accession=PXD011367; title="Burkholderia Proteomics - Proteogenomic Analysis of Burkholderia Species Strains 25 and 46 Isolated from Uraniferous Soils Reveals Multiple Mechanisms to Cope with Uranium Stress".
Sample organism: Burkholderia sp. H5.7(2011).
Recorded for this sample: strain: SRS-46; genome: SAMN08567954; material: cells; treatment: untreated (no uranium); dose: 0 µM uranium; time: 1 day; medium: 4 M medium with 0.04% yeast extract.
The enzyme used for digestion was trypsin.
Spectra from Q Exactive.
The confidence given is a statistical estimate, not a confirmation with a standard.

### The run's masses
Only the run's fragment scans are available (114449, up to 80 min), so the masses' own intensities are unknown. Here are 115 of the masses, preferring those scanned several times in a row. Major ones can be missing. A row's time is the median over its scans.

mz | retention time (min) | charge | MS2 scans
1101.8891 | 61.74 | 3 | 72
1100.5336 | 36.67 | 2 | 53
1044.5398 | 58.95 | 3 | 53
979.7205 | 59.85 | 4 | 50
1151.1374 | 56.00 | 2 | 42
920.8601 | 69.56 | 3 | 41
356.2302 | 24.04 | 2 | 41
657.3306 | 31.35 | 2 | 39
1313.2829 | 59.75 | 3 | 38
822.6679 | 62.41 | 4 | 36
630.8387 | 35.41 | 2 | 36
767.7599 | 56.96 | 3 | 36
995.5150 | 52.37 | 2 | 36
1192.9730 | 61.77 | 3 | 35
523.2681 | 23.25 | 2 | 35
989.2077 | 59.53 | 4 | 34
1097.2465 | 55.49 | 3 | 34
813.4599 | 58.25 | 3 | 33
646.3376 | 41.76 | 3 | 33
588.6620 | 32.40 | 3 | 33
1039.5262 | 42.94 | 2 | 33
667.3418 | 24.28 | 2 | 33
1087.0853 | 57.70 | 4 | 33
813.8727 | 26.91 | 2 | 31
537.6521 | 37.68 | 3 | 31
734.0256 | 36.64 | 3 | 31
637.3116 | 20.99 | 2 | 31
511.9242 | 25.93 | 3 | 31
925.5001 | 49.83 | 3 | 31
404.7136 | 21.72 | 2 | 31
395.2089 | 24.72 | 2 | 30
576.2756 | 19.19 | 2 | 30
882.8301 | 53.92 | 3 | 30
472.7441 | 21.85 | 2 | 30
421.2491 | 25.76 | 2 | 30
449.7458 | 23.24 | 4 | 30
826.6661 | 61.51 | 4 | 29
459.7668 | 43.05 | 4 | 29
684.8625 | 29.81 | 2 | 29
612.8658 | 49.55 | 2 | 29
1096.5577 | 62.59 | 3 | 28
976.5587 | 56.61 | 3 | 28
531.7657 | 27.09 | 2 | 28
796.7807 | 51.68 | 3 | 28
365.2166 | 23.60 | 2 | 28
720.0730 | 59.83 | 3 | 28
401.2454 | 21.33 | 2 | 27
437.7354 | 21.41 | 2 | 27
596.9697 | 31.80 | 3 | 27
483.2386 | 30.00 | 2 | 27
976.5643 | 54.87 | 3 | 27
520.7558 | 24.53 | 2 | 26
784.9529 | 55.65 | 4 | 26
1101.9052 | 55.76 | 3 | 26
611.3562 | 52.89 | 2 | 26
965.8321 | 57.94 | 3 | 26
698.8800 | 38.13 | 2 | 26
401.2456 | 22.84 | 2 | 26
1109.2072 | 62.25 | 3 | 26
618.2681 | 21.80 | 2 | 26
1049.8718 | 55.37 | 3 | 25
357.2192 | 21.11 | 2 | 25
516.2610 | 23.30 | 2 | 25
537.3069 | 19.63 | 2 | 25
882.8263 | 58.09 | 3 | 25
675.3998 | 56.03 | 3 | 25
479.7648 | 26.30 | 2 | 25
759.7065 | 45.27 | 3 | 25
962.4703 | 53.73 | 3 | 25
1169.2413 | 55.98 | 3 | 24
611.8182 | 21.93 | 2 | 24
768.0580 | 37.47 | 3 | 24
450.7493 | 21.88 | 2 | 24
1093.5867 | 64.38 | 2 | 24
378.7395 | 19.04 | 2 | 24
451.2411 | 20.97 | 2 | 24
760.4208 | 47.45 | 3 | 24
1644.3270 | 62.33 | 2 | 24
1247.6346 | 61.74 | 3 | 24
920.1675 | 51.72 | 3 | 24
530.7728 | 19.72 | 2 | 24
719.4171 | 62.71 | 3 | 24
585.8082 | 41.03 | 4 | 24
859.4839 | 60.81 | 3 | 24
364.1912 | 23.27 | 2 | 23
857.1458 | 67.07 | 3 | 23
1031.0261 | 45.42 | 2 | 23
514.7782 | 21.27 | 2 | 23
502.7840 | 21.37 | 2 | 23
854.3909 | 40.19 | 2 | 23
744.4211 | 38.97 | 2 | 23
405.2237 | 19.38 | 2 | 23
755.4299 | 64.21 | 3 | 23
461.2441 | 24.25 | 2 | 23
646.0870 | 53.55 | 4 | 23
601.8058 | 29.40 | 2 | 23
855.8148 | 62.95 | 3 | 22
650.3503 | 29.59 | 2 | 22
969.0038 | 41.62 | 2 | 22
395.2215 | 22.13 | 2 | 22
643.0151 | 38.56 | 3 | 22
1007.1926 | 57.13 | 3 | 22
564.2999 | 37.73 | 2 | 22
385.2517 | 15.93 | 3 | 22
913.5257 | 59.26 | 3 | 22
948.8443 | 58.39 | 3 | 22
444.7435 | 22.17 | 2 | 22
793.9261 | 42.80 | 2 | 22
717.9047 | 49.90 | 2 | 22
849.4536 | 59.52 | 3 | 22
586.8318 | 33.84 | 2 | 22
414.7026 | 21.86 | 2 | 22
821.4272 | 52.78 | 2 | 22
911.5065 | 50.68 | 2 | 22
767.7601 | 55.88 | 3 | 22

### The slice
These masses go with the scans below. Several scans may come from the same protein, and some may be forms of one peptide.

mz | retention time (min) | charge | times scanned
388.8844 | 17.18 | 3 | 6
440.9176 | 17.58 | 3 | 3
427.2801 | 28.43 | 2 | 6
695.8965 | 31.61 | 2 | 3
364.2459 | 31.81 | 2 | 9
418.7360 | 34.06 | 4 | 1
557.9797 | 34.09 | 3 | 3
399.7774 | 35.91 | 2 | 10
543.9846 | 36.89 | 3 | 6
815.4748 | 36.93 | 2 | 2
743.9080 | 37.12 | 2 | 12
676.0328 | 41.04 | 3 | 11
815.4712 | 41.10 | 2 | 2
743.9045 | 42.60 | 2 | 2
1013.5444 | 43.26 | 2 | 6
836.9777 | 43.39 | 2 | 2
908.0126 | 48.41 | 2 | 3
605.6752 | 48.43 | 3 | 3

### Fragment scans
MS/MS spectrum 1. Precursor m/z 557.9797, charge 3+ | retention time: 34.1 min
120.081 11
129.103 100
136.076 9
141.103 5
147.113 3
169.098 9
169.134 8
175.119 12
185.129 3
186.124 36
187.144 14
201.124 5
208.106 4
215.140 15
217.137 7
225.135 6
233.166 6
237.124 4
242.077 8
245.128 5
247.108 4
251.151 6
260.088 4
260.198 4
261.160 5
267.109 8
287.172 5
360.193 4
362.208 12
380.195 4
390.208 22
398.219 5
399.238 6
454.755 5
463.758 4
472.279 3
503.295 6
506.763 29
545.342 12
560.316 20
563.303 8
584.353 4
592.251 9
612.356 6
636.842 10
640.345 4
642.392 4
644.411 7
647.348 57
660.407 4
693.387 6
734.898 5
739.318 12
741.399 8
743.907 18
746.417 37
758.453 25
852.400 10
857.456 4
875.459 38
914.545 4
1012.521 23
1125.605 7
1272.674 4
Best candidate: GKTLFLHEVSGIGASR - 99%
From: a variant or close relative of Probable cytosol aminopeptidase (pepA, A0A117WLG6, Burkholderia ubonensis)
Peak assignments:
ion	m/z
y1	175.119
y4	390.208
y5	503.295
y6	560.316
y7	647.348
y8	746.417
y9	875.459
y10	1012.521
y10++	506.763
y11	1125.605
y11++	563.303
y12	1272.674
y12++	636.842
y13++	693.387
y14++	743.907
b2	186.124
b3	287.172
b6	660.407
b7++	399.238
b8++	463.758
y2-NH3	245.128
y9-H2O	857.456
y14-H2O++	734.898
b2-NH3	169.098
b6-H2O	642.392
b8-H2O++	454.755
int(TL-CO)	187.144
int(TL)	215.140
int(LF-CO)	233.166
int(LH)	251.151
int(LF)	261.160
int(HE)	267.109
int(TLF)	362.208
int(LHE)	380.195
int(FLH)	398.219
immonium F	120.081

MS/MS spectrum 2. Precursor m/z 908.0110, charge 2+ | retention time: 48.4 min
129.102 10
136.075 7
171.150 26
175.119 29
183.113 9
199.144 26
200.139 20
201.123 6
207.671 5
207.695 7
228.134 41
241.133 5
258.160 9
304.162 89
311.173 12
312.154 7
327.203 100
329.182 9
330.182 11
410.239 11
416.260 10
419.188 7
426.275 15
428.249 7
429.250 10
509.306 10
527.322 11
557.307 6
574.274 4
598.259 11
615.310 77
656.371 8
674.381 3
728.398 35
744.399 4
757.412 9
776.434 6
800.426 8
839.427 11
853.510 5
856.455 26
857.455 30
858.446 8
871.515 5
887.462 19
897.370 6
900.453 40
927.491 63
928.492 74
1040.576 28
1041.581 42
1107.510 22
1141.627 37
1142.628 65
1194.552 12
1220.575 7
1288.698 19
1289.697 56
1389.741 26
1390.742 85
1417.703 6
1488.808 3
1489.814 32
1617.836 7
Best candidate: VVQVTFTLAQLPVDER - 99%
From: Probable cytosol aminopeptidase (pepA, A0A117WLG6, Burkholderia ubonensis)
Peak assignments:
ion	m/z
y1	175.119
y2	304.162
y3	419.188
y5	615.310
y6	728.398
y7	856.455
y8	927.491
y9	1040.576
y10	1141.627
y11	1288.698
y12	1389.741
y13	1488.808
b2	199.144
b3	327.203
b4	426.275
b5	527.322
b6	674.381
y7-NH3	839.427
y14-NH3++	800.426
b5-H2O	509.306
a2	171.150
int(VT-H2O)	183.113
int(VQ-CO)	200.139
int(VT)	201.123
int(VQ)	228.134
int(QVT-H2O)	311.173
int(PVD)	312.154
int(QVT)	329.182
int(AQLP)	410.239
int(VQVT)	428.249
y8 13C	928.492

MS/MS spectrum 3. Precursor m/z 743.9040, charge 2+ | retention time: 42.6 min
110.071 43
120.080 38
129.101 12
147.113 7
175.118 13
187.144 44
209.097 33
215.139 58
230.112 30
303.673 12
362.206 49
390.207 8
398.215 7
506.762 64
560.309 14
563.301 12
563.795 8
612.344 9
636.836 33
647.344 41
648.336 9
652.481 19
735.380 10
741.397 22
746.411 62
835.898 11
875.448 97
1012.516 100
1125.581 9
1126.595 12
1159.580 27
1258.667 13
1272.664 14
Against scan 1, this peptide measures about 185.12 Da lighter. The peaks in common include scan 1's y8, y9, y10, y10++, y11, y11++, y12 and y12++.
Best candidate: TLFLHEVSGIGASR - 99%
From: a variant or close relative of Probable cytosol aminopeptidase (pepA, A0A117WLG6, Burkholderia ubonensis)
Peak assignments:
ion	m/z
y1	175.118
y4	390.207
y6	560.309
y7	647.344
y8	746.411
y9	875.448
y10	1012.516
y10++	506.762
y11	1125.581
y11++	563.301
y12	1272.664
y12++	636.836
b2	215.139
b3	362.206
b5	612.344
b6	741.397
a2	187.144
precursor-NH3++	735.380
int(FLH)	398.215
immonium H	110.071
immonium F	120.080

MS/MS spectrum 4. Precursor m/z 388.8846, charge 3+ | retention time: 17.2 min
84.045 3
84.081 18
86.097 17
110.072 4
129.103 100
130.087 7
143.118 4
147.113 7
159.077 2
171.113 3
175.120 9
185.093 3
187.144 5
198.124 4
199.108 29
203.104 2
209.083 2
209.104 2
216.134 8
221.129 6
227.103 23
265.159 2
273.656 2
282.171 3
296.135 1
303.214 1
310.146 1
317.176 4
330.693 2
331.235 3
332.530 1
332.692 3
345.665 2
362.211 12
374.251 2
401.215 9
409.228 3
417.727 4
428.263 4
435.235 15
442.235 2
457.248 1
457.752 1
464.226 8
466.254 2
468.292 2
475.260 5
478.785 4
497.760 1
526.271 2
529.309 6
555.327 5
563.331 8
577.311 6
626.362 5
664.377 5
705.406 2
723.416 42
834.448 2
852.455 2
Best candidate: SKPEPASHALK - 99%
From: Probable cytosol aminopeptidase (pepA, A0A117WLG6, Burkholderia ubonensis)
Peak assignments:
ion	m/z
y1	147.113
y3	331.235
y4	468.292
y5	555.327
y6	626.362
y7	723.416
y7++	362.211
y8	852.455
y9++	475.260
y9+++	317.176
b2	216.134
b4	442.235
y1-H2O	129.103
y1-NH3	130.087
y7-H2O	705.406
y8-H2O	834.448
y8-H2O++	417.727
y9-H2O++	466.254
b2-H2O	198.124
b2-NH3	199.108
int(ASH)	296.135
int(PASHA)	464.226
int(PASHAL)	577.311
immonium E-H2O	84.045
immonium K-NH3	84.081
immonium L/I	86.097
immonium H	110.072

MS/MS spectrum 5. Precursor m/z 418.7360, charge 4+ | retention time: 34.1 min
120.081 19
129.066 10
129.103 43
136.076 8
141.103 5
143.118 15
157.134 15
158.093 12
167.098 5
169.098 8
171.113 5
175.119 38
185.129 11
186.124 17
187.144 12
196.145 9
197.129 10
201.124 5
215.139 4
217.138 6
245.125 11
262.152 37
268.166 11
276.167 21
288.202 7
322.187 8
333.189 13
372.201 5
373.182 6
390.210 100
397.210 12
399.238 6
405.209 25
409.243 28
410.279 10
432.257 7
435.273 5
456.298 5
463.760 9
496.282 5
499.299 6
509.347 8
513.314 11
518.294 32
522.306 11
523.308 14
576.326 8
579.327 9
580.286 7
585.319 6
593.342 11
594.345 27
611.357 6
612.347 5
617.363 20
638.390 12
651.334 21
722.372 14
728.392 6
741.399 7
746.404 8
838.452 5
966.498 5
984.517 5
The same neutral mass as scan 1, in a different charge state and at about the same time. Recurring here: scan 1's b2, b7++, b8++, y1 and y4.
Best candidate: GKTLFLHEVSGIGASR - 99%
From: a variant or close relative of Probable cytosol aminopeptidase (pepA, A0A117WLG6, Burkholderia ubonensis)
Peak assignments:
ion	m/z
y1	175.119
y2	262.152
y3	333.189
y3++	167.098
y4	390.210
b2	186.124
b7++	399.238
b8++	463.760
b11++	585.319
y1-NH3	158.093
y2-NH3	245.125
y4-H2O	372.201
y4-NH3	373.182
b2-NH3	169.098
immonium F	120.081

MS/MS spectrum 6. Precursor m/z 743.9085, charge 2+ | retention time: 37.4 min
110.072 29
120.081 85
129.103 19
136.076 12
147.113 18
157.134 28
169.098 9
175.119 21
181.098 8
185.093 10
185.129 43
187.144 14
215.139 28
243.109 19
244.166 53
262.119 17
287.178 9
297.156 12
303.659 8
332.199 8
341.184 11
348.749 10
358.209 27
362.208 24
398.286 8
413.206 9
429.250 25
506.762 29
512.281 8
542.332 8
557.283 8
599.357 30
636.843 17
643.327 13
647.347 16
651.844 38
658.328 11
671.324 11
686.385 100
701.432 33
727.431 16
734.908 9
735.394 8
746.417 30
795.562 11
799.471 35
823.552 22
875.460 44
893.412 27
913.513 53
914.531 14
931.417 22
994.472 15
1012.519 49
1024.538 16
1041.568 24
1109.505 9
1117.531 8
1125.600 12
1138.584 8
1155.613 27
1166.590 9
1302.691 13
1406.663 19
The same precursor as scan 3, but 5 min earlier. The peaks in common include that scan's y1, y7, y8, y9, y10, y10++, y11 and y12++.
Best candidate: TLFLHEVSGIGASR - 99%
From: a variant or close relative of Probable cytosol aminopeptidase (pepA, A0A117WLG6, Burkholderia ubonensis)
Peak assignments:
ion	m/z
y1	175.119
y7	647.347
y8	746.417
y9	875.460
y10	1012.519
y10++	506.762
y11	1125.600
y12++	636.843
b2	215.139
b3	362.208
a2	187.144
precursor-NH3++	735.394
immonium H	110.072
immonium F	120.081

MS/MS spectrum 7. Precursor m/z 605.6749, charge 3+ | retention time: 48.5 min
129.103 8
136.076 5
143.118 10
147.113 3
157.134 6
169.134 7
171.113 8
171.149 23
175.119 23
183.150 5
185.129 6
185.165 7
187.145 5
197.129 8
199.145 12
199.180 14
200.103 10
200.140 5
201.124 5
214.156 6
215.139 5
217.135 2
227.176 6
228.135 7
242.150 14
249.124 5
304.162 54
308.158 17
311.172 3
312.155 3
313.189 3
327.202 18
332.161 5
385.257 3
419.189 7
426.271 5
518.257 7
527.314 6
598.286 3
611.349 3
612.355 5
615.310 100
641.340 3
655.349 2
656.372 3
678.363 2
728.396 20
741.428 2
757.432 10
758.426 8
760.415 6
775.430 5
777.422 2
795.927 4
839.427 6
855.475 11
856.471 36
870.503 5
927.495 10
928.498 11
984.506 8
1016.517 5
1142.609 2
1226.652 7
Same neutral mass as scan 2, at another charge and at about the same time. Shared peaks include that scan's b4, b5, y1, y2, y3, y5, y6 and y8.
Best candidate: VVQVTFTLAQLPVDER - 99%
From: Probable cytosol aminopeptidase (pepA, A0A117WLG6, Burkholderia ubonensis)
Peak assignments:
ion	m/z
y1	175.119
y2	304.162
y3	419.189
y4	518.257
y5	615.310
y5++	308.158
y6	728.396
y8	927.495
b2	199.145
b3	327.202
b4	426.271
b5	527.314
b7	775.430
y5-NH3	598.286
y7-NH3	839.427
b6-H2O	656.372
b7-H2O	757.432
b8-H2O	870.503
a2	171.149
int(LA-CO)	157.134
int(PV-CO)	169.134
int(LA)	185.129
int(TL-CO)	187.145
int(PV)	197.129
int(AQ)	200.103
int(VQ-CO)	200.140
int(VT)	201.124
int(QL-CO)	214.156
int(TL)	215.139
int(VQ)	228.135
int(QL)	242.150
int(TF)	249.124
int(PVD)	312.155
int(LAQ)	313.189
y8 13C	928.498

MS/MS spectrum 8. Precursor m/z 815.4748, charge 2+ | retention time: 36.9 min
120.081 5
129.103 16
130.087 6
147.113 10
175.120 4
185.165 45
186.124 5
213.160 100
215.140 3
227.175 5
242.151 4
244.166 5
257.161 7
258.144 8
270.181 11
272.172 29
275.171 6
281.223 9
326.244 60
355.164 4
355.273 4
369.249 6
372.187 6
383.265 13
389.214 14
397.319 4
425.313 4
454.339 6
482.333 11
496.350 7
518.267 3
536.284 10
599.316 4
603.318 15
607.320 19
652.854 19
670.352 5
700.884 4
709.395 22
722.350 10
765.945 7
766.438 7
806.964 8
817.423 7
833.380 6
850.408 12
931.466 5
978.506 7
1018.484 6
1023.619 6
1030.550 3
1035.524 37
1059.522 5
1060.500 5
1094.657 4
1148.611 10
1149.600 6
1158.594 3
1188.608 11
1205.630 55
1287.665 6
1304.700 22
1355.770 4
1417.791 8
Best candidate: VLLVGLGKQDAFNQK - 99%
From: Probable cytosol aminopeptidase (pepA, A0A117WLG6, Burkholderia ubonensis)
Peak assignments:
ion	m/z
y1	147.113
y2	275.171
y3	389.214
y4	536.284
y5	607.320
y6	722.350
y7	850.408
y8	978.506
y9	1035.524
y9++	518.267
y10	1148.611
y11	1205.630
y11++	603.318
y12	1304.700
y12++	652.854
y13	1417.791
y13++	709.395
y14++	765.945
b2	213.160
b3	326.244
b4	425.313
b5	482.333
b10	1023.619
b11	1094.657
b13	1355.770
y1-H2O	129.103
y1-NH3	130.087
y2-H2O	257.161
y2-NH3	258.144
y3-NH3	372.187
y7-NH3	833.380
y11-NH3	1188.608
y12-NH3	1287.665
y13-NH3++	700.884
a2	185.165
a4	397.319
a5	454.339
precursor-NH3++	806.964
int(GK)	186.124
int(LL)	227.175
int(LVG)	270.181
int(LLVG)	383.265
immonium F	120.081

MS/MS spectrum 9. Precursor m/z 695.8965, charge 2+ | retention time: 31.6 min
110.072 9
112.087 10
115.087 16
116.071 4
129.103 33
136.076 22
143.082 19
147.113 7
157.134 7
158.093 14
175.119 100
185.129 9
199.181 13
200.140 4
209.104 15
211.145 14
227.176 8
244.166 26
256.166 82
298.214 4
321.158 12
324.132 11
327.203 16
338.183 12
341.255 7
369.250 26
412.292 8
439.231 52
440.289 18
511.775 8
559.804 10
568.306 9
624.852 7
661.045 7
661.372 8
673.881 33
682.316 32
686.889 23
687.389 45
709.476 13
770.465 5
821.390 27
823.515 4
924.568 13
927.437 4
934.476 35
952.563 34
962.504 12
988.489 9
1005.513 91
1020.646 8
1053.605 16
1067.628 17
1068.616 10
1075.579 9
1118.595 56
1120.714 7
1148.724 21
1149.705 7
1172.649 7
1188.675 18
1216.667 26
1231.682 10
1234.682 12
Best candidate: AAILALRNETYR - 99%
From: Probable cytosol aminopeptidase (pepA, A0A117WLG6, Burkholderia ubonensis)
Peak assignments:
ion	m/z
y1	175.119
y2	338.183
y3	439.231
y5	682.316
y8++	511.775
y10++	624.852
b2	143.082
b3	256.166
b4	369.250
b5	440.289
b7	709.476
b8	823.515
b9	952.563
b10	1053.605
b11	1216.667
y1-NH3	158.093
y2-NH3	321.158
y6-NH3	821.390
y7-NH3	934.476
y8-NH3	1005.513
y9-NH3	1118.595
y9-NH3++	559.804
y10-NH3	1231.682
a2	115.087
a4	341.255
a5	412.292
a9	924.568
a11	1188.675
precursor-H2O++	686.889
precursor-NH3++	687.389
int(AI-CO)	157.134
int(AI)	185.129
int(IL-CO)	199.181
int(IL)	227.176
int(AIL)	298.214
immonium R-NH3	112.087
immonium Y	136.076

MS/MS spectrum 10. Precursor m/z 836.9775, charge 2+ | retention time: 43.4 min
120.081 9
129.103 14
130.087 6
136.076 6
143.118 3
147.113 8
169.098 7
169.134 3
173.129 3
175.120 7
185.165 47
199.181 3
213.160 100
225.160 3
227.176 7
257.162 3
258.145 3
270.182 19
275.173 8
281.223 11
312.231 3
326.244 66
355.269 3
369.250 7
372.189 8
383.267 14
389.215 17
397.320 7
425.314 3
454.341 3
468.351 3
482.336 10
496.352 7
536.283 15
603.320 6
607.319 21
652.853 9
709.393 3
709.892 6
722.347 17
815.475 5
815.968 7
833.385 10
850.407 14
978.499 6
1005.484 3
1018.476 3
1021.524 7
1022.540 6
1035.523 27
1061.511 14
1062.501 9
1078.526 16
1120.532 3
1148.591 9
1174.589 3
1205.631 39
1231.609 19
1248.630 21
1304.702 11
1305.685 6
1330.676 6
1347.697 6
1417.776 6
Best candidate: not identified

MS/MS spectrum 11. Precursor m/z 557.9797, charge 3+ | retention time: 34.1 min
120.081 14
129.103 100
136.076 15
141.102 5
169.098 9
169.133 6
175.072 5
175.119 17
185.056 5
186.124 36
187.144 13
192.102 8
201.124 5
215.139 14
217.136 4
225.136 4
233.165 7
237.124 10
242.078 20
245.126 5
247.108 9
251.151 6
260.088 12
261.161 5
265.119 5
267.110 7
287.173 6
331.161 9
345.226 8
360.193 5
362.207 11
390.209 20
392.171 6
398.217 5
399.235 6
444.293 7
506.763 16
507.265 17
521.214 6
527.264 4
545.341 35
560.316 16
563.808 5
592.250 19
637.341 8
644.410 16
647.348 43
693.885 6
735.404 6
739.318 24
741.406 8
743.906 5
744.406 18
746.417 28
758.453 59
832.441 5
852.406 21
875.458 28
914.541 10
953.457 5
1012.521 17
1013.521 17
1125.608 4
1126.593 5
Same precursor as scan 1 and at about the same time. Recurring here: scan 1's y6, y7, y8, y9, y10, y10++, y11 and y14++.
Best candidate: GKTLFLHEVSGIGASR - 99%
From: a variant or close relative of Probable cytosol aminopeptidase (pepA, A0A117WLG6, Burkholderia ubonensis)
Peak assignments:
ion	m/z
y1	175.119
y4	390.209
y6	560.316
y7	647.348
y8	746.417
y9	875.458
y10	1012.521
y10++	506.763
y11	1125.608
y14++	743.906
b2	186.124
b3	287.173
b7++	399.235
y2-NH3	245.126
b2-NH3	169.098
int(TLF)	362.207
int(FLH)	398.217
int(FLHE)	527.264
immonium F	120.081
y10++ 13C	507.265
y10 13C	1013.521
Likely interfering peptide: YTLFAEGC[+57.0215]R (2+, m/z 558.76): b2 265.119, y3 392.171, y4 521.214, y5 592.250, y6 739.318, y7 852.406, y8 953.457

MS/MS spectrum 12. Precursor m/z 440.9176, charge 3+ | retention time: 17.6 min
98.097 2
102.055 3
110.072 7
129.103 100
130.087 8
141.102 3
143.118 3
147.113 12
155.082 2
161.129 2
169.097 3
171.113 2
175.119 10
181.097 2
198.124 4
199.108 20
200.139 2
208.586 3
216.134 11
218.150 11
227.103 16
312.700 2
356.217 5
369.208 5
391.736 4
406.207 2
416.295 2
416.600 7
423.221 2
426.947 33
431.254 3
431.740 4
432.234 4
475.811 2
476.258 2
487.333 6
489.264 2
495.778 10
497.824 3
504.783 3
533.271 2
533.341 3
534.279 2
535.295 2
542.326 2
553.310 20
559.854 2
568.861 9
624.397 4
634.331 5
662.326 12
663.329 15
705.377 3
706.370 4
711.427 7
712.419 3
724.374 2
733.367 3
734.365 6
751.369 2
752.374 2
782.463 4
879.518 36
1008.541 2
Relative to scan 4, this peptide measures about 156.10 Da heavier. Shared peaks include scan 4's b2. Shifted by that mass: scan 4's y3 to 487.333 (y4 here), y4 to 624.397 (y5 here), y5 to 711.427 (y6 here), y6 to 782.463 (y7 here), y7 to 879.518 (y8 here).
Best candidate: SKPEPASHALKR - 99%
From: Probable cytosol aminopeptidase (pepA, A0A117WLG6, Burkholderia ubonensis)
Peak assignments:
ion	m/z
y1	175.119
y3	416.295
y4	487.333
y5	624.397
y5++	312.700
y6	711.427
y6++	356.217
y7	782.463
y7++	391.736
y8	879.518
y9++	504.783
y10++	553.310
y10+++	369.208
b2	216.134
y3-NH3++	200.139
y8-H2O++	431.254
y9-H2O++	495.778
b2-H2O	198.124
b2-NH3	199.108
immonium E	102.055
immonium H	110.072

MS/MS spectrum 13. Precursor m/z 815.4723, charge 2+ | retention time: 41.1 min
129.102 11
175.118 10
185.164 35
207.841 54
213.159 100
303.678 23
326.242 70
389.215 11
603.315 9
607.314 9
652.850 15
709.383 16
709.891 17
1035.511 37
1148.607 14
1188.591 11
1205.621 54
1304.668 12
The same precursor as scan 8, but 4 min later. Shared peaks include that scan's y3, y5, y9, y10, y11, y11++, y12++ and y13++.
Best candidate: VLLVGLGKQDAFNQK - 99%
From: Probable cytosol aminopeptidase (pepA, A0A117WLG6, Burkholderia ubonensis)
Peak assignments:
ion	m/z
y3	389.215
y5	607.314
y9	1035.511
y10	1148.607
y11	1205.621
y11++	603.315
y12++	652.850
y13++	709.383
b2	213.159
b3	326.242
y1-H2O	129.102
y11-NH3	1188.591
a2	185.164
y13++ 13C	709.891

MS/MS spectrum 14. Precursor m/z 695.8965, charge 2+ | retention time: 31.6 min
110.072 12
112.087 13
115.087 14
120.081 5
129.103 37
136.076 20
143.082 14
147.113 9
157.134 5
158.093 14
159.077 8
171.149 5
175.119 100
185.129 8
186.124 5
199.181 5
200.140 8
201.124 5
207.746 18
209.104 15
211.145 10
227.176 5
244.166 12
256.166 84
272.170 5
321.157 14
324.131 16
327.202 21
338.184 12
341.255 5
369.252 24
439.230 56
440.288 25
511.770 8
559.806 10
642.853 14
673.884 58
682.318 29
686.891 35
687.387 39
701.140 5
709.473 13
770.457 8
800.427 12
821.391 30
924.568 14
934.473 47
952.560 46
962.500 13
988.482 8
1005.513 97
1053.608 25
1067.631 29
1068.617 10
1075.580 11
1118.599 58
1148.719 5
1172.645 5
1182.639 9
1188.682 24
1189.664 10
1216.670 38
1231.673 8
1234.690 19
The same precursor as scan 9 and at about the same time. The peaks in common include that scan's b9, b10, b11, y1, y2, y3, y5 and y8++.
Best candidate: AAILALRNETYR - 99%
From: Probable cytosol aminopeptidase (pepA, A0A117WLG6, Burkholderia ubonensis)
Peak assignments:
ion	m/z
y1	175.119
y2	338.184
y3	439.230
y5	682.318
y8++	511.770
b2	143.082
b3	256.166
b4	369.252
b5	440.288
b7	709.473
b9	952.560
b10	1053.608
b11	1216.670
y1-NH3	158.093
y2-NH3	321.157
y6-NH3	821.391
y7-NH3	934.473
y8-NH3	1005.513
y9-NH3	1118.599
y9-NH3++	559.806
y10-NH3	1231.673
a2	115.087
a4	341.255
a9	924.568
a11	1188.682
precursor-H2O++	686.891
precursor-NH3++	687.387
int(AI-CO)	157.134
int(AI)	185.129
int(IL-CO)	199.181
int(IL)	227.176
immonium R-NH3	112.087
immonium Y	136.076

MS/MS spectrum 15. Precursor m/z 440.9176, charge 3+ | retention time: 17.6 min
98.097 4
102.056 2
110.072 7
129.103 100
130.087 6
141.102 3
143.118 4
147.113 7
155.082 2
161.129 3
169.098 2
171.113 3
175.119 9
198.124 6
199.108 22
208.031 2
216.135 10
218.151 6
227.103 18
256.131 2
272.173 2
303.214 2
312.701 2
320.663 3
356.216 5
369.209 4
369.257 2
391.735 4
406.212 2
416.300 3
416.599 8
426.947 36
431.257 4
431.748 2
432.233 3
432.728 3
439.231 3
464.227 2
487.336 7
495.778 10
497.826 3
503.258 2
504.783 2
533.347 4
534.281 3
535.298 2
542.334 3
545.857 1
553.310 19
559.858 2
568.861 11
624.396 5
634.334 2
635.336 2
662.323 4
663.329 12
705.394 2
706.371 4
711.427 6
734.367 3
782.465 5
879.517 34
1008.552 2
The same precursor as scan 12 and at about the same time. The peaks in common include scan 12's y6, y6++, y7, y7++, y8, y9++, y10++ and y10+++.
Best candidate: SKPEPASHALKR - 99%
From: Probable cytosol aminopeptidase (pepA, A0A117WLG6, Burkholderia ubonensis)
Peak assignments:
ion	m/z
y1	175.119
y2	303.214
y3	416.300
y4	487.336
y5	624.396
y5++	312.701
y6	711.427
y6++	356.216
y7	782.465
y7++	391.735
y8	879.517
y9	1008.552
y9++	504.783
y10++	553.310
y10+++	369.209
b2	216.135
y8-H2O++	431.257
y8-NH3++	431.748
y9-H2O++	495.778
b2-H2O	198.124
b2-NH3	199.108
int(PAS)	256.131
int(PASHA)	464.227
immonium E	102.056
immonium H	110.072

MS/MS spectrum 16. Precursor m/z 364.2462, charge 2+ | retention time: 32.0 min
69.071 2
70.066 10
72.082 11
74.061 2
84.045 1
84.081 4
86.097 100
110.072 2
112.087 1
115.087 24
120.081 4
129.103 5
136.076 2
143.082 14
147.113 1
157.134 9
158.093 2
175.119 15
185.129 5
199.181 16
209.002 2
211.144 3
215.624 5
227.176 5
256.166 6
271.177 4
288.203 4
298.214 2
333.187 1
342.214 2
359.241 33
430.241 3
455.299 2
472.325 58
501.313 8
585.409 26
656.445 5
Compared with scan 9, the neutral mass is about 663.30 Da lighter. Recurring here: scan 9's b2, b3 and y1.
Best candidate: AAILALR - 95%
From: Probable cytosol aminopeptidase (pepA, A0A117WLG6, Burkholderia ubonensis)
Peak assignments:
ion	m/z
y1	175.119
y2	288.203
y3	359.241
y4	472.325
y5	585.409
y6	656.445
b2	143.082
b3	256.166
y1-NH3	158.093
y2-NH3	271.177
y3-NH3	342.214
y4-NH3	455.299
a2	115.087
int(AI-CO)	157.134
int(AI)	185.129
int(IL-CO)	199.181
int(IL)	227.176
int(AIL)	298.214
immonium L/I	86.097
immonium R-NH3	112.087

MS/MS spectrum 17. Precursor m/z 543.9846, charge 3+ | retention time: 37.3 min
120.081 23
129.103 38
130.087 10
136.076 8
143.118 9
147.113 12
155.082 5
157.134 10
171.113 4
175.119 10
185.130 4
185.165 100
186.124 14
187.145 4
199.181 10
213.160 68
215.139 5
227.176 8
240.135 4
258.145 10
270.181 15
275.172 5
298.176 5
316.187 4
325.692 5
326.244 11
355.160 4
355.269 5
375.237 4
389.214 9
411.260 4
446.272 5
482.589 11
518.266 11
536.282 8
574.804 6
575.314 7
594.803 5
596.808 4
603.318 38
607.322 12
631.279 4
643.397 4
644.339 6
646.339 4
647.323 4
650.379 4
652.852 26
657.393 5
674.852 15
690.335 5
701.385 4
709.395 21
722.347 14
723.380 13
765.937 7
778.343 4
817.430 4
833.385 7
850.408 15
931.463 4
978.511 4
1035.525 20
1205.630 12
The same neutral mass as scan 13, at another charge, but 4 min earlier. The peaks in common include scan 13's b3, y3, y5, y9, y11, y11++, y12++ and y13++.
Best candidate: VLLVGLGKQDAFNQK - 99%
From: Probable cytosol aminopeptidase (pepA, A0A117WLG6, Burkholderia ubonensis)
Peak assignments:
ion	m/z
y1	147.113
y2	275.172
y3	389.214
y4	536.282
y5	607.322
y6	722.347
y7	850.408
y8	978.511
y9	1035.525
y9++	518.266
y10++	574.804
y11	1205.630
y11++	603.318
y12++	652.852
y13++	709.395
y14++	765.937
b2	213.160
b3	326.244
y1-H2O	129.103
y1-NH3	130.087
y2-NH3	258.145
y7-NH3	833.385
y11-NH3++	594.803
y12-NH3++	644.339
a2	185.165
int(GL-CO)	143.118
int(GL)	171.113
int(GK)	186.124
int(LL-CO)	199.181
int(LL)	227.176
int(LVG)	270.181
immonium F	120.081

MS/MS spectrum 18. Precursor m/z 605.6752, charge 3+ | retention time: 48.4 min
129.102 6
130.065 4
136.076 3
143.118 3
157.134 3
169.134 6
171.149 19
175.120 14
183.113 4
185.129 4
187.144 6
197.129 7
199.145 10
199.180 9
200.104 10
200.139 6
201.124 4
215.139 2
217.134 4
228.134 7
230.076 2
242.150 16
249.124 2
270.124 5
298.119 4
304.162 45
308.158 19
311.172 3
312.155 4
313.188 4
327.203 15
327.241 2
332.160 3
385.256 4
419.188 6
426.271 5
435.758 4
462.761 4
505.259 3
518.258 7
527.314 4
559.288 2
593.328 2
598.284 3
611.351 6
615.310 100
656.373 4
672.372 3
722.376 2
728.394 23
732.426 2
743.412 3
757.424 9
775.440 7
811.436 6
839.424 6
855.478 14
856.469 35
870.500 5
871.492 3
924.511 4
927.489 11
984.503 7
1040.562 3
The same precursor as scan 7 and at about the same time. Shared peaks include that scan's y1, y2, y3, y4, y5, y5++, y6 and y8.
Best candidate: VVQVTFTLAQLPVDER - 99%
From: Probable cytosol aminopeptidase (pepA, A0A117WLG6, Burkholderia ubonensis)
Peak assignments:
ion	m/z
y1	175.120
y2	304.162
y3	419.188
y4	518.258
y5	615.310
y5++	308.158
y6	728.394
y8	927.489
b2	199.145
b3	327.203
b4	426.271
b5	527.314
b7	775.440
y5-NH3	598.284
y7-NH3	839.424
b6-H2O	656.373
b7-H2O	757.424
b8-H2O	870.500
b8-NH3	871.492
a2	171.149
int(LA-CO)	157.134
int(PV-CO)	169.134
int(VT-H2O)	183.113
int(LA)	185.129
int(TL-CO)	187.144
int(PV)	197.129
int(AQ)	200.104
int(VQ-CO)	200.139
int(VT)	201.124
int(TL)	215.139
int(VQ)	228.134
int(QL)	242.150
int(TF)	249.124
int(PVD)	312.155
int(LAQ)	313.188

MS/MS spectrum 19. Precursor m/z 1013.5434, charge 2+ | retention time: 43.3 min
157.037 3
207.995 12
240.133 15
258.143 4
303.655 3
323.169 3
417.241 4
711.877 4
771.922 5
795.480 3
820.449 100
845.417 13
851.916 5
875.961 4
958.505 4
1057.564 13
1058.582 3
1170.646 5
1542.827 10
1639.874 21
Best candidate: ASVEPPQFIVLHYQGAAAK - 90%
From: a variant or close relative of Probable cytosol aminopeptidase (pepA, A0A117WLG6, Burkholderia ubonensis)
Peak assignments:
ion	m/z
y5	417.241
y8	845.417
y9	958.505
y10	1057.564
y11	1170.646
y14	1542.827
y14++	771.922
y15	1639.874
y15++	820.449
b3	258.143
y16-H2O++	875.961
b3-H2O	240.133
int(PPQ)	323.169

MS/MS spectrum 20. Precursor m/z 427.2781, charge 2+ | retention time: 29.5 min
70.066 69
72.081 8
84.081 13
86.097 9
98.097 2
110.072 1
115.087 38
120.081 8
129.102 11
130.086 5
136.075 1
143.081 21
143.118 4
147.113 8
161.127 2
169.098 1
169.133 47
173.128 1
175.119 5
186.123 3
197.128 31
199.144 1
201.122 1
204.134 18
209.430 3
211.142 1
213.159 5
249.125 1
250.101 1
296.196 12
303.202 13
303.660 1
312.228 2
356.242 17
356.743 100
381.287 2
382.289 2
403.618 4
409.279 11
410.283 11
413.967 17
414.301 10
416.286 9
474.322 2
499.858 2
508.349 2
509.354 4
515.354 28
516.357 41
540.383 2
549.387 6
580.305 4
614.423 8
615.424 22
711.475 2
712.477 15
Best candidate: AAPVVLVGK - 99%
From: a variant or close relative of Probable cytosol aminopeptidase (pepA, A0A117WLG6, Burkholderia ubonensis)
Peak assignments:
ion	m/z
y1	147.113
y2	204.134
y3	303.202
y4	416.286
y5	515.354
y6	614.423
y7	711.475
y7++	356.242
b2	143.081
y1-H2O	129.102
y1-NH3	130.086
y2-H2O	186.123
a2	115.087
int(PVV)	296.196
int(VVL)	312.228
int(PVVL)	409.279
int(PVVLV)	508.349
immonium P	70.066
immonium V	72.081
immonium K-NH3	84.081
immonium L/I	86.097

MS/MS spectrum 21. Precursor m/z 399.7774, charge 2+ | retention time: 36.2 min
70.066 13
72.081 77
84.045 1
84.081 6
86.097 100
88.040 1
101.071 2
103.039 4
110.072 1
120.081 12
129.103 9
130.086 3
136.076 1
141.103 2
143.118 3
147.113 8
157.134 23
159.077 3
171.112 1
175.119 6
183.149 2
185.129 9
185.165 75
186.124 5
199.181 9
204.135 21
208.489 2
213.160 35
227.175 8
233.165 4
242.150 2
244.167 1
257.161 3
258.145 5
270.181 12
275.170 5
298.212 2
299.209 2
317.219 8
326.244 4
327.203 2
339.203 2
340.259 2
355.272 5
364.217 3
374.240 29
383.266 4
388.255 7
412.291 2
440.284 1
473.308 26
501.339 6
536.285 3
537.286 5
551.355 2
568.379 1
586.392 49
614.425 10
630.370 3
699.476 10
Compared with scan 13, this peptide measures about 831.39 Da lighter. The peaks in common include scan 13's b2 and b3. Moved by the same mass: that scan's y10 to 317.219 (y3 here), y11 to 374.240 (y4 here).
Best candidate: VLLVGLGK - 98%
From: Probable cytosol aminopeptidase (pepA, A0A117WLG6, Burkholderia ubonensis)
Peak assignments:
ion	m/z
y1	147.113
y2	204.135
y3	317.219
y4	374.240
y5	473.308
y6	586.392
y7	699.476
b2	213.160
b3	326.244
y1-H2O	129.103
y1-NH3	130.086
y2-H2O	186.124
y3-H2O	299.209
a2	185.165
int(GL-CO)	143.118
int(GL)	171.112
int(LL-CO)	199.181
int(LL)	227.175
int(LVG)	270.181
int(VGLG)	327.203
int(LLVG)	383.266
immonium V	72.081
immonium K-NH3	84.081
immonium L/I	86.097
Likely interfering peptide: ALLLLQK (2+, m/z 399.78): b2 185.129, y2 275.170, b3 298.212, y3 388.255, y4 501.339, y5 614.425

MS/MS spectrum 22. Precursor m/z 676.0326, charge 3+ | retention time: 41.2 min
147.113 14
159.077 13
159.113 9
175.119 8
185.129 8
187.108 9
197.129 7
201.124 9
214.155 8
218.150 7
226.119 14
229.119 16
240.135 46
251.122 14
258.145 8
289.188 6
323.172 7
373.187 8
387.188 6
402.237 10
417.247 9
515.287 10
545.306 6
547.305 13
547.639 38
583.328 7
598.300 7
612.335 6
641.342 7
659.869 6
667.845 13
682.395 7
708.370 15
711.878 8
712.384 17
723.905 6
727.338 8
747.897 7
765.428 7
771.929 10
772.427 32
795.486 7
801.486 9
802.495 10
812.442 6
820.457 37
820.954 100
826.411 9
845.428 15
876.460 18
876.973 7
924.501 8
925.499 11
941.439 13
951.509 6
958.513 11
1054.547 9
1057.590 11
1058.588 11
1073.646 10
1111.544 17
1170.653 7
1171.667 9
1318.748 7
Same neutral mass as scan 19, at another charge, but 2 min earlier. The peaks in common include scan 19's b3, y5, y8, y9, y14++ and y15++.
Best candidate: ASVEPPQFIVLHYQGAAAK - 99%
From: a variant or close relative of Probable cytosol aminopeptidase (pepA, A0A117WLG6, Burkholderia ubonensis)
Peak assignments:
ion	m/z
y1	147.113
y2	218.150
y3	289.188
y5	417.247
y6	545.306
y7	708.370
y8	845.428
y9	958.513
y10	1057.590
y14++	771.929
y15++	820.457
b2	159.077
b3	258.145
b4	387.188
b12++	659.869
y2-NH3	201.124
y16-NH3++	876.460
y17-H2O++	925.499
b3-H2O	240.135
int(PPQ)	323.172
int(PQF)	373.187
int(PPQFI)	583.328
int(PPQFIV)	682.395
y10 13C	1058.588

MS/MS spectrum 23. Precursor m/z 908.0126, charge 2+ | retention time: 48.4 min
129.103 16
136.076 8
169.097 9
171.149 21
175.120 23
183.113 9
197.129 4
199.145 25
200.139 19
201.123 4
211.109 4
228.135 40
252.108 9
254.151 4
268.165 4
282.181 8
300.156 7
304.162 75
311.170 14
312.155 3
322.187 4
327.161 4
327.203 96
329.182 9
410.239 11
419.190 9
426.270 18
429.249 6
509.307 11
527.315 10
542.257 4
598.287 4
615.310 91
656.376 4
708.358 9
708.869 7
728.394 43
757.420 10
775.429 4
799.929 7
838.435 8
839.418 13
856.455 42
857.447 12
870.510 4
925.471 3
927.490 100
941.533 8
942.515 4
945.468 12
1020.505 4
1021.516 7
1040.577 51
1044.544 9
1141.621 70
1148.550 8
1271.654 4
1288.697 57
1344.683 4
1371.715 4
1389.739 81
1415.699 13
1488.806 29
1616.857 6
Same precursor as scan 2 and at about the same time. Recurring here: that scan's y6, y7, y8, y9, y10, y11, y12 and y13.
Best candidate: VVQVTFTLAQLPVDER - 99%
From: Probable cytosol aminopeptidase (pepA, A0A117WLG6, Burkholderia ubonensis)
Peak assignments:
ion	m/z
y1	175.120
y2	304.162
y3	419.190
y5	615.310
y6	728.394
y7	856.455
y8	927.490
y9	1040.577
y10	1141.621
y11	1288.697
y12	1389.739
y13	1488.806
y14	1616.857
b2	199.145
b3	327.203
b4	426.270
b5	527.315
b7	775.429
y5-NH3	598.287
y7-H2O	838.435
y7-NH3	839.418
y11-NH3	1271.654
y12-H2O	1371.715
y14-H2O++	799.929
b5-H2O	509.307
b6-H2O	656.376
b7-H2O	757.420
b8-H2O	870.510
a2	171.149
int(VT-H2O)	183.113
int(PV)	197.129
int(VQ-CO)	200.139
int(VT)	201.123
int(VQ)	228.135
int(QVT-H2O)	311.170
int(PVD)	312.155
int(QVT)	329.182
int(AQLP)	410.239

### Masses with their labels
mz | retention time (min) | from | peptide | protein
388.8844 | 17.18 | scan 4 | SKPEPASHALK | pepA
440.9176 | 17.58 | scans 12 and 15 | SKPEPASHALKR | pepA
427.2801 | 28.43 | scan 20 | AAPVVLVGK | a variant or close relative of pepA
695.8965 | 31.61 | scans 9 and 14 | AAILALRNETYR | pepA
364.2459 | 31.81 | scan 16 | AAILALR | pepA
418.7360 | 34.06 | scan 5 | GKTLFLHEVSGIGASR | a variant or close relative of pepA
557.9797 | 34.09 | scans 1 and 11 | GKTLFLHEVSGIGASR | a variant or close relative of pepA
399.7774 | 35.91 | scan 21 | VLLVGLGK | pepA
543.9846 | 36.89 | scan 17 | VLLVGLGKQDAFNQK | pepA
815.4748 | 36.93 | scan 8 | VLLVGLGKQDAFNQK | pepA
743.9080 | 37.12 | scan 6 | TLFLHEVSGIGASR | a variant or close relative of pepA
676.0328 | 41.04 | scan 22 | ASVEPPQFIVLHYQGAAAK | a variant or close relative of pepA
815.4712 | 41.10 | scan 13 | VLLVGLGKQDAFNQK | pepA
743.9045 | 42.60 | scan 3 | TLFLHEVSGIGASR | a variant or close relative of pepA
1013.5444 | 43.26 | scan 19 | ASVEPPQFIVLHYQGAAAK | a variant or close relative of pepA
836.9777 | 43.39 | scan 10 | unlabelled | -
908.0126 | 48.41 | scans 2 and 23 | VVQVTFTLAQLPVDER | pepA
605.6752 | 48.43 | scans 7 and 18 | VVQVTFTLAQLPVDER | pepA

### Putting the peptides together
- Scans 1, 2, 3, 4, 5, 6, 7, 8, 9, 11, 12, 13, 14, 15, 16, 17, 18, 19, 20, 21, 22 and 23: 11 peptides of Probable cytosol aminopeptidase (pepA, A0A117WLG6, Burkholderia ubonensis) or of its close relatives.